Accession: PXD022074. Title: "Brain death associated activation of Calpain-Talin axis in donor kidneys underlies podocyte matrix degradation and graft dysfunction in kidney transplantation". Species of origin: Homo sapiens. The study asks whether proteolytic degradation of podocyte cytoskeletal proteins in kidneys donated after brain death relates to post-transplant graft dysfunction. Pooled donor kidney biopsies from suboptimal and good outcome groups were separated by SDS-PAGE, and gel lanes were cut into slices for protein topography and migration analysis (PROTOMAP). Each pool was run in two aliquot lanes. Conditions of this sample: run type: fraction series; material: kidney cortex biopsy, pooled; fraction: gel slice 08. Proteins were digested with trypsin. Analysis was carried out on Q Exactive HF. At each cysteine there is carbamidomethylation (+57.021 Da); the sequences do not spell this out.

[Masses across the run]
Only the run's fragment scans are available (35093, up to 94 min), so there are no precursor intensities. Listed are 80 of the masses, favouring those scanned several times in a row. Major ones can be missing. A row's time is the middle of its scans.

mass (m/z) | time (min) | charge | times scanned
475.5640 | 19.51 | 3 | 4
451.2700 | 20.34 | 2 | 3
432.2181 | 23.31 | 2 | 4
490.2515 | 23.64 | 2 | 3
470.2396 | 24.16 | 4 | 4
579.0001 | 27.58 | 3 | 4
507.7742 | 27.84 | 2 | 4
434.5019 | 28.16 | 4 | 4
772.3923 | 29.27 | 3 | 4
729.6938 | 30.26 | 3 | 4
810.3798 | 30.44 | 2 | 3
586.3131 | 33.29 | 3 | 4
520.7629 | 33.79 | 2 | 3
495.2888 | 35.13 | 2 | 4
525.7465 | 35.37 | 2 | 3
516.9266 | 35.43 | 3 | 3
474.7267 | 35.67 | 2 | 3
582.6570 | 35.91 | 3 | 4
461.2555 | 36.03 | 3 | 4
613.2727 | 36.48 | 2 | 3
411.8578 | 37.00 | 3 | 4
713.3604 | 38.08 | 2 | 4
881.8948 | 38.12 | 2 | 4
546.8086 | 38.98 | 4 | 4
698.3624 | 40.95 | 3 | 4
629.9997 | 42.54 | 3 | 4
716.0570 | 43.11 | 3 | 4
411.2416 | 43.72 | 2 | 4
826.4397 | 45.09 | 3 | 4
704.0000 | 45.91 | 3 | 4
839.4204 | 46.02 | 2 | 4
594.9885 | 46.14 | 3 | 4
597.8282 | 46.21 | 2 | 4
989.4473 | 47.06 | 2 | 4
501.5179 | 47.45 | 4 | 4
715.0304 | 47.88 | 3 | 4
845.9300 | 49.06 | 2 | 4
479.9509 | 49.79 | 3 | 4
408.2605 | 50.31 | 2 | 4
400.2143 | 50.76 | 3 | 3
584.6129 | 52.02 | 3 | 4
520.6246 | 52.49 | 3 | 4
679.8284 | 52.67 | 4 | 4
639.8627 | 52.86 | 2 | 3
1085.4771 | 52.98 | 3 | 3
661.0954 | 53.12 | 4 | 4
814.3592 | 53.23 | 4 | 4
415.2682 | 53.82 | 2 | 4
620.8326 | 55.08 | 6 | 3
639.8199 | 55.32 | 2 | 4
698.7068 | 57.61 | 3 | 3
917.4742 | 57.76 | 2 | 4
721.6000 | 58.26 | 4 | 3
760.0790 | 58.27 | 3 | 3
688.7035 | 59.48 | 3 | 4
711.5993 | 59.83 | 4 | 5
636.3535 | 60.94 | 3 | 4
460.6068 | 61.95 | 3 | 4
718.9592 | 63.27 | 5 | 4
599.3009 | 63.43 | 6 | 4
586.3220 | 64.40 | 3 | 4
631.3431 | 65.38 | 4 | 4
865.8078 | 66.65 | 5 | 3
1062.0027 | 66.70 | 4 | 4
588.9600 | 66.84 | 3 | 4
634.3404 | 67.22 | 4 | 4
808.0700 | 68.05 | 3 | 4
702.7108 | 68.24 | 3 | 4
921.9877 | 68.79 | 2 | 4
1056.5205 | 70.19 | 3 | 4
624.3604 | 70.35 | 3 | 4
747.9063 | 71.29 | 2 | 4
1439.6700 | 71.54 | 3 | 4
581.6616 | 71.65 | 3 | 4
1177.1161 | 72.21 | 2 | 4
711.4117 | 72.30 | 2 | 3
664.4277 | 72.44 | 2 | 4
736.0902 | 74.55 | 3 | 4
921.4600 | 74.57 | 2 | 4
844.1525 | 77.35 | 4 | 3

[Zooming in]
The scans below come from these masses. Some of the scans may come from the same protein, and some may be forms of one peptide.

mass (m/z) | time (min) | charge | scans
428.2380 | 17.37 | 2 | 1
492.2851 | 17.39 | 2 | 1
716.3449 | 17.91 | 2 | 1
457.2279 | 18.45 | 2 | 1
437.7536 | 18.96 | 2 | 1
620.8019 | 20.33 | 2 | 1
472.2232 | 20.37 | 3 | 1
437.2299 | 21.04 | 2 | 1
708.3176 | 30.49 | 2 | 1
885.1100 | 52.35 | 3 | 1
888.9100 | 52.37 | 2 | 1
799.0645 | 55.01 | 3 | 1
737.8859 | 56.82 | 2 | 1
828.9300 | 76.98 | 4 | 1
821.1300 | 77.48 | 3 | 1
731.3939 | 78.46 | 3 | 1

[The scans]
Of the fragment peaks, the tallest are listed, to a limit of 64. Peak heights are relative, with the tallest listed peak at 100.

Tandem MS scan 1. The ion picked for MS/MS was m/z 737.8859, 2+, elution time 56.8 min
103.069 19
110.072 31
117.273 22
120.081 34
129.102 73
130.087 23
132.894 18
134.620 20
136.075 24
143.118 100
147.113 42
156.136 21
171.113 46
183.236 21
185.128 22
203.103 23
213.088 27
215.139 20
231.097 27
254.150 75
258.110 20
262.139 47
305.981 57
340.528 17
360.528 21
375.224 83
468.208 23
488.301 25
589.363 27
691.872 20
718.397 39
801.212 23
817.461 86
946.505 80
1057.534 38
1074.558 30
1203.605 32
Likeliest peptide: GLTEQEVETILDK
How sure: firm
From: Cullin-3 (CUL3, Q13618)
Interpreted peaks: 147.113 y1, 262.139 y2, 375.224 y3, 488.301 y4, 589.363 y5, 718.397 y6, 817.461 y7, 946.505 y8, 1074.558 y9, 1203.605 y10, 171.113 b2, 129.102 y1-18, 130.087 y1-17, 1057.534 y9-17, 254.150 b3-18, 143.118 a2, 203.103 TE-28 internal, 213.088 TE-18 internal, 215.139 LT internal, 231.097 TE internal

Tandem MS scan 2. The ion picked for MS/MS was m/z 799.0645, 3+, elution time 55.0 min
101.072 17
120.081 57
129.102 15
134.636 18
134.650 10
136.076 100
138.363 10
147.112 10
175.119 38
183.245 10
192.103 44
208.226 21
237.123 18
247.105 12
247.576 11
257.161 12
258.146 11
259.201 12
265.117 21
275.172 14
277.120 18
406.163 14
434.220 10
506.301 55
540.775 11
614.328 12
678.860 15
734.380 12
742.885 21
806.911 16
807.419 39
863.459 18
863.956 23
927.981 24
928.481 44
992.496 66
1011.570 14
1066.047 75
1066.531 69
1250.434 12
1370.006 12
Likeliest peptide: YTFEEIQQETDIPERELVR
How sure: firm
From: Cullin-3 (CUL3, Q13618)
Interpreted peaks: 175.119 y1, 506.301 y8^2, 614.328 y10^2, 678.860 y11^2, 742.885 y12^2, 806.911 y13^2, 863.459 y14^2, 927.981 y15^2, 992.496 y16^2, 1066.047 y17^2, 265.117 b2, 257.161 y2-17, 734.380 y12-17^2, 247.105 b2-18, 237.123 a2, 277.120 FE internal, 406.163 FEE internal, 101.072 imm. Q, 120.081 imm. F, 136.076 imm. Y, 863.956 y14^2 iso1, 928.481 y15^2 iso1

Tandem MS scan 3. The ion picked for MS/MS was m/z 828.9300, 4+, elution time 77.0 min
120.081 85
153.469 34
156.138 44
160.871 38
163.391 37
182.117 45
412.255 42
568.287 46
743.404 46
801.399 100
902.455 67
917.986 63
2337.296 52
Likeliest peptide: SAEEKVVVCHVVGQAIQFLVSETPALGAGCR isolated at M+1
How sure: tentative
From: C2 domain-containing protein 2 (C2CD2, Q9Y426), if the peptide is right
Interpreted peaks: 801.399 y8, 902.455 y9, 743.404 b7, 917.986 b17^2, 120.081 imm. F

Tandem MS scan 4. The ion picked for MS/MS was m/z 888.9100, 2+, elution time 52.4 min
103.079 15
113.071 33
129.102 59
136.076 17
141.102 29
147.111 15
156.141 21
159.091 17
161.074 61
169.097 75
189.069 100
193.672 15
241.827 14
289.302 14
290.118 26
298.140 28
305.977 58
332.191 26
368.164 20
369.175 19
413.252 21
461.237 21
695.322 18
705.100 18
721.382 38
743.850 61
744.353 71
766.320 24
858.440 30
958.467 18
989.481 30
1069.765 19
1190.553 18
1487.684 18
Likeliest peptide: unassigned

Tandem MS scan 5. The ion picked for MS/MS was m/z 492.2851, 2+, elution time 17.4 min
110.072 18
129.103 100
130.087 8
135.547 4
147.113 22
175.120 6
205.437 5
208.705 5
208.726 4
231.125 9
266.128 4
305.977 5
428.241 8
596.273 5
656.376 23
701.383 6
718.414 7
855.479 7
Likeliest peptide: KHQSDLKK
How sure: firm
From: Hematopoietic progenitor cell antigen CD34 (CD34, P28906)
Interpreted peaks: 147.113 y1, 718.414 y6, 855.479 y7, 428.241 y7^2, 596.273 b5, 129.103 y1-18, 130.087 y1-17, 701.383 y6-17, 110.072 imm. H

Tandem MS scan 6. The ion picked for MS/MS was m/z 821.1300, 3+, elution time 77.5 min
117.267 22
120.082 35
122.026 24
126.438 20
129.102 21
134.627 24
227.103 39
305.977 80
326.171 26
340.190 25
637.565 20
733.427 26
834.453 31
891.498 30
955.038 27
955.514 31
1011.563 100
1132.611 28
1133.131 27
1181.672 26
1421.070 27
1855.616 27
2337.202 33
Likeliest peptide: VPEILQLSDALRDNILPELGVR isolated at M+1
How sure: speculative
From: Isoform 3 of Cysteine--tRNA ligase, cytoplasmic (CARS1, P49589-3) (or a close relative), if the peptide is right
Interpreted peaks: 733.427 y13^2, 834.453 y15^2, 955.038 y17^2, 1011.563 y18^2, 326.171 b3

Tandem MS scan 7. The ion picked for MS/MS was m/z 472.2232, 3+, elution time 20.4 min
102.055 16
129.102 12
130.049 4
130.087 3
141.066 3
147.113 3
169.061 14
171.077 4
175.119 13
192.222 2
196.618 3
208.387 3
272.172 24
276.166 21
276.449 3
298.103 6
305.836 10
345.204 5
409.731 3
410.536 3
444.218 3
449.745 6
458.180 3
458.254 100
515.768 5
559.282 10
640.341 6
Likeliest peptide: (-17.03)-QGESDPERKETR
How sure: firm
From: Cullin-3 (CUL3, Q13618)
Interpreted peaks: 175.119 y1, 276.166 y2, 345.204 y5^2, 409.731 y6^2, 458.254 y7^2, 515.768 y8^2, 559.282 y9^2, 169.061 b2, 298.103 b3, 449.745 y7-17^2, 141.066 a2, 640.341 PERKE internal, 102.055 imm. E

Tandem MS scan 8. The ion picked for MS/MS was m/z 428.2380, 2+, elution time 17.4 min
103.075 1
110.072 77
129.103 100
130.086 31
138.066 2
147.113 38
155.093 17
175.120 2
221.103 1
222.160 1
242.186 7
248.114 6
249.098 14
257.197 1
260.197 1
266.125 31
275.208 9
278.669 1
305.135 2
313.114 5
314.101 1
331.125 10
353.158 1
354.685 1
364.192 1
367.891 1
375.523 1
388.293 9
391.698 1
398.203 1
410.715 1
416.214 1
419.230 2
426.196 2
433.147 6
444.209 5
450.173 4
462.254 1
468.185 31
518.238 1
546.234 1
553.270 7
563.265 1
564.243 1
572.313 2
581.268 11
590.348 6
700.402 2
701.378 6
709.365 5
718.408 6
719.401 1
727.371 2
Compared with scan 5, the neutral mass is about 128.09 Da lighter. The peaks in common include scan 5's y1 and y6. Moved by the same mass: scan 5's b5 to 468.185 (b4 here).
Likeliest peptide: HQSDLKK
How sure: firm
From: Hematopoietic progenitor cell antigen CD34 (CD34, P28906)
Interpreted peaks: 147.113 y1, 275.208 y2, 388.293 y3, 590.348 y5, 718.408 y6, 266.125 b2, 353.158 b3, 468.185 b4, 581.268 b5, 709.365 b6, 129.103 y1-18, 130.086 y1-17, 257.197 y2-18, 700.402 y6-18, 701.378 y6-17, 248.114 b2-18, 249.098 b2-17, 450.173 b4-18, 563.265 b5-18, 564.243 b5-17, 553.270 a5, 419.230 precursor-18^2, 242.186 LK internal, 313.114 QSD-18 internal, 331.125 QSD internal, 444.209 QSDL internal, 110.072 imm. H

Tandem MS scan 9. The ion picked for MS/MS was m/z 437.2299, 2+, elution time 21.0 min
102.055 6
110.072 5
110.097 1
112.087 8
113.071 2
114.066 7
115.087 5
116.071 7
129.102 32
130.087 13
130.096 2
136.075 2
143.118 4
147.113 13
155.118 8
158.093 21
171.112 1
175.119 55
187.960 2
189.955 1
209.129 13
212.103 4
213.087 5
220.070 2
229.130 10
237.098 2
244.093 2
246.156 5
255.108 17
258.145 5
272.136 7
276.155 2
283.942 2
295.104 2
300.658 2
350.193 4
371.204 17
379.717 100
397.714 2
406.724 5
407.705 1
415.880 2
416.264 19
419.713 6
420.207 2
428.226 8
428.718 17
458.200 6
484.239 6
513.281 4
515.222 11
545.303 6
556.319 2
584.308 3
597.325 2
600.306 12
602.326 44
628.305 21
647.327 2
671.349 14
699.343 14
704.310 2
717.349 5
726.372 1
Likeliest peptide: DRGEGLAR
How sure: firm
From: Hematopoietic progenitor cell antigen CD34 (CD34, P28906)
Interpreted peaks: 175.119 y1, 246.156 y2, 416.264 y4, 545.303 y5, 602.326 y6, 379.717 y7^2, 272.136 b2, 458.200 b4, 515.222 b5, 628.305 b6, 699.343 b7, 158.093 y1-17, 229.130 y2-17, 371.204 y7-17^2, 255.108 b2-17, 600.306 a6, 671.349 a7, 428.226 precursor-18^2, 428.718 precursor-17^2, 143.118 GL-28 internal, 171.112 GL internal, 244.093 GEG internal, 102.055 imm. E, 112.087 imm. R-17

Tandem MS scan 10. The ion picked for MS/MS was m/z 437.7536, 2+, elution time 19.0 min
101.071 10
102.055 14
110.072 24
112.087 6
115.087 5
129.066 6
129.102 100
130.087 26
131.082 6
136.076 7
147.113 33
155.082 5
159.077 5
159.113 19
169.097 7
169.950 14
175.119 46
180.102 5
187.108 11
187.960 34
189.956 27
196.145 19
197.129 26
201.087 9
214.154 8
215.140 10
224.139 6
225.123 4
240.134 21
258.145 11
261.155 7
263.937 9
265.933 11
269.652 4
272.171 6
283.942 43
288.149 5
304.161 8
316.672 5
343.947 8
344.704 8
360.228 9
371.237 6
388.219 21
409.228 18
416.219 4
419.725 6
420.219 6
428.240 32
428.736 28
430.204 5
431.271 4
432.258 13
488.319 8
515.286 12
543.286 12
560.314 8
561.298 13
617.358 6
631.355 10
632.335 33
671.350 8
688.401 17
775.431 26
Likeliest peptide: VSAEKVNK
How sure: firm
From: Cold shock domain-containing protein E1 (CSDE1, O75534)
Interpreted peaks: 147.113 y1, 261.155 y2, 360.228 y3, 488.319 y4, 617.358 y5, 688.401 y6, 344.704 y6^2, 775.431 y7, 388.219 y7^2, 187.108 b2, 258.145 b3, 515.286 b5, 129.102 y1-18, 130.087 y1-17, 169.097 b2-18, 240.134 b3-18, 159.113 a2, 102.055 imm. E

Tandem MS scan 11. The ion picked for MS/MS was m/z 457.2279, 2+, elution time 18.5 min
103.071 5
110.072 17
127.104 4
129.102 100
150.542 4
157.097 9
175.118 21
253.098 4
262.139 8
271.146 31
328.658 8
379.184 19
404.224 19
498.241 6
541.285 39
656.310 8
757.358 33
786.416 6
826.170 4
Likeliest peptide: GVTDHTQR
How sure: firm
From: Cytoplasmic dynein 1 heavy chain 1 (DYNC1H1, Q14204)
Interpreted peaks: 175.118 y1, 404.224 y3, 541.285 y4, 271.146 y4^2, 656.310 y5, 328.658 y5^2, 757.358 y6, 379.184 y6^2, 157.097 b2, 262.139 y4-18^2, 129.102 a2, 110.072 imm. H

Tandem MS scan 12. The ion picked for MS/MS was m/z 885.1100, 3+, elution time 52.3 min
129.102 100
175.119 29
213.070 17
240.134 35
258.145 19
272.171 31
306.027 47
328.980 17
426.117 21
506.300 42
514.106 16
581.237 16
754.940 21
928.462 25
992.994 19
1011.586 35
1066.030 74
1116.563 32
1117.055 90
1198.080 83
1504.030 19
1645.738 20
Likeliest peptide: EKYTFEEIQQETDIPERELVR isolated at M+1
How sure: fair
Next best: EKYTFEEIQQ(+0.98)ETDIPERELVR, speculative; EKYTFEEIQ(+0.98)QETDIPERELVR, speculative
Deamidation and a 13C precursor both add about 1 Da.
From: Cullin-3 (CUL3, Q13618)
Interpreted peaks, taking the likeliest candidate: 175.119 y1, 1011.586 y8, 506.300 y8^2, 1066.030 y17^2, 1116.563 y18^2, 1198.080 y19^2, 258.145 b2, 240.134 b2-18

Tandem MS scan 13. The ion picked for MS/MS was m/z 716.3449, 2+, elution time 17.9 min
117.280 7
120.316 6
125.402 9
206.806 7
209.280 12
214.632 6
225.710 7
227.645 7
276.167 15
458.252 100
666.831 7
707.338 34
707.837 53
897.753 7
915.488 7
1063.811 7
Likeliest peptide: QGESDPERKETR
How sure: tentative
From: Cullin-3 (CUL3, Q13618), if the peptide is right
Interpreted peaks: 276.167 y2, 915.488 y7, 458.252 y7^2, 707.338 precursor-18^2, 707.837 precursor-17^2

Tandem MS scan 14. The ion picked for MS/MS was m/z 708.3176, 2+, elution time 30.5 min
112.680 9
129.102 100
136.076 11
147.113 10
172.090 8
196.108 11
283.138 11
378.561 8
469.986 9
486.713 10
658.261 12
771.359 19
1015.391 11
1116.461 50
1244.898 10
Likeliest peptide: NGKTEDLGCMYK
How sure: good
From: Cullin-3 (CUL3, Q13618)
Interpreted peaks: 147.113 y1, 658.261 y5, 771.359 y6, 1116.461 y9, 129.102 y1-18, 283.138 b3-17, 136.076 imm. Y

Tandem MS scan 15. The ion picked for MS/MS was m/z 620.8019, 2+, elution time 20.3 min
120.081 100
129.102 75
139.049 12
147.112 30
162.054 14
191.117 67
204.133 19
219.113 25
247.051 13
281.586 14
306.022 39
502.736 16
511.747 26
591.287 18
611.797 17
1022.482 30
Likeliest peptide: FASSEKHSYGK
How sure: good
From: Isoform 3 of Cysteine--tRNA ligase, cytoplasmic (CARS1, P49589-3) (or a close relative)
Interpreted peaks: 147.112 y1, 204.133 y2, 591.287 y5, 1022.482 y9, 511.747 y9^2, 219.113 b2, 129.102 y1-18, 502.736 y9-18^2, 191.117 a2, 611.797 precursor-18^2, 120.081 imm. F

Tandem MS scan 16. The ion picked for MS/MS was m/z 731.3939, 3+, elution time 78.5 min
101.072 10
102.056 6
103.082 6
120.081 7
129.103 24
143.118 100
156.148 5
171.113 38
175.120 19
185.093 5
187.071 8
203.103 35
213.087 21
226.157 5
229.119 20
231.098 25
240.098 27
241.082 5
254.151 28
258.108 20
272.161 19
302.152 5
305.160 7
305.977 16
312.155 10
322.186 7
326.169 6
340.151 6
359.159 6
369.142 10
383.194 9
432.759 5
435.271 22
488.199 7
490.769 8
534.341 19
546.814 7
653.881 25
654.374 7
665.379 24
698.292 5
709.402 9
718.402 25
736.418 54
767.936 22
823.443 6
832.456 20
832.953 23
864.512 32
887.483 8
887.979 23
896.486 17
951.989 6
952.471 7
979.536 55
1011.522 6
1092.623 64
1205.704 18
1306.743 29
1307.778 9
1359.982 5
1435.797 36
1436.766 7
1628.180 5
Compared with scan 1, this peptide measures about 717.40 Da heavier. Recurring here: that scan's b2. Shifted by that mass: that scan's y1 to 864.512 (y7 here), y2 to 979.536 (y8 here), y3 to 1092.623 (y9 here), y4 to 1205.704 (y10 here), y5 to 1306.743 (y11 here).
Likeliest peptide: GLTEQEVETILDKAMVLFR
How sure: firm
From: Cullin-3 (CUL3, Q13618)
Interpreted peaks: 175.120 y1, 322.186 y2, 435.271 y3, 534.341 y4, 665.379 y5, 736.418 y6, 864.512 y7, 432.759 y7^2, 979.536 y8, 1092.623 y9, 546.814 y9^2, 1205.704 y10, 1306.743 y11, 653.881 y11^2, 1435.797 y12, 718.402 y12^2, 767.936 y13^2, 832.456 y14^2, 896.486 y15^2, 1011.522 y17^2, 171.113 b2, 272.161 b3, 305.160 y2-17, 709.402 y12-18^2, 887.483 y15-18^2, 887.979 y15-17^2, 254.151 b3-18, 383.194 b4-18, 143.118 a2, 203.103 TE-28 internal, 213.087 TE-18 internal, 229.119 EV internal, 231.098 TE internal, 240.098 EQ-18 internal, 258.108 EQ internal, 302.152 AMV internal, 488.199 TEQE internal, 101.072 imm. Q, 102.056 imm. E, 120.081 imm. F, 832.953 y14^2 iso1

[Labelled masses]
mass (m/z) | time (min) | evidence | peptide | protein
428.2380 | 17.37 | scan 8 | HQSDLKK | CD34
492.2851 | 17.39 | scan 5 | KHQSDLKK | CD34
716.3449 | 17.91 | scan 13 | QGESDPERKETR (uncertain) | CUL3, if the peptide is right
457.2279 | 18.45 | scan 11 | GVTDHTQR | DYNC1H1
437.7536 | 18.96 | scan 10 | VSAEKVNK | CSDE1
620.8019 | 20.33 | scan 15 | FASSEKHSYGK | CARS1 (or a close relative)
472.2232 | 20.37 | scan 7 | (-17.03)-QGESDPERKETR | CUL3
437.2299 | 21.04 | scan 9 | DRGEGLAR | CD34
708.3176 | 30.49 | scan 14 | NGKTEDLGCMYK | CUL3
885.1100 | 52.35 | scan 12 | EKYTFEEIQQETDIPERELVR isolated at M+1 (uncertain) | CUL3
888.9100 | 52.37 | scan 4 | unassigned | -
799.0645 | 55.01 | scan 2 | YTFEEIQQETDIPERELVR | CUL3
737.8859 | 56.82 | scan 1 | GLTEQEVETILDK | CUL3
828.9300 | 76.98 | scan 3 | SAEEKVVVCHVVGQAIQFLVSETPALGAGCR isolated at M+1 (uncertain) | C2CD2, if the peptide is right
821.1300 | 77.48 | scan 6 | VPEILQLSDALRDNILPELGVR isolated at M+1 (only a guess) | CARS1 (or a close relative), if the peptide is right
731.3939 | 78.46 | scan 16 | GLTEQEVETILDKAMVLFR | CUL3

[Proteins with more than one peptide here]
- Scans 1, 2, 7, 12, 14 and 16: 6 peptides of Cullin-3 (CUL3, Q13618). These scans cover residues 290-301, 402-420, 609-629 and 681-692 of its 768 residues. Scan 13 may belong here too.
- Scans 5, 8 and 9: 3 peptides of Hematopoietic progenitor cell antigen CD34 (CD34, P28906). These scans cover residues 205-212 and 262-269 of its 385 residues.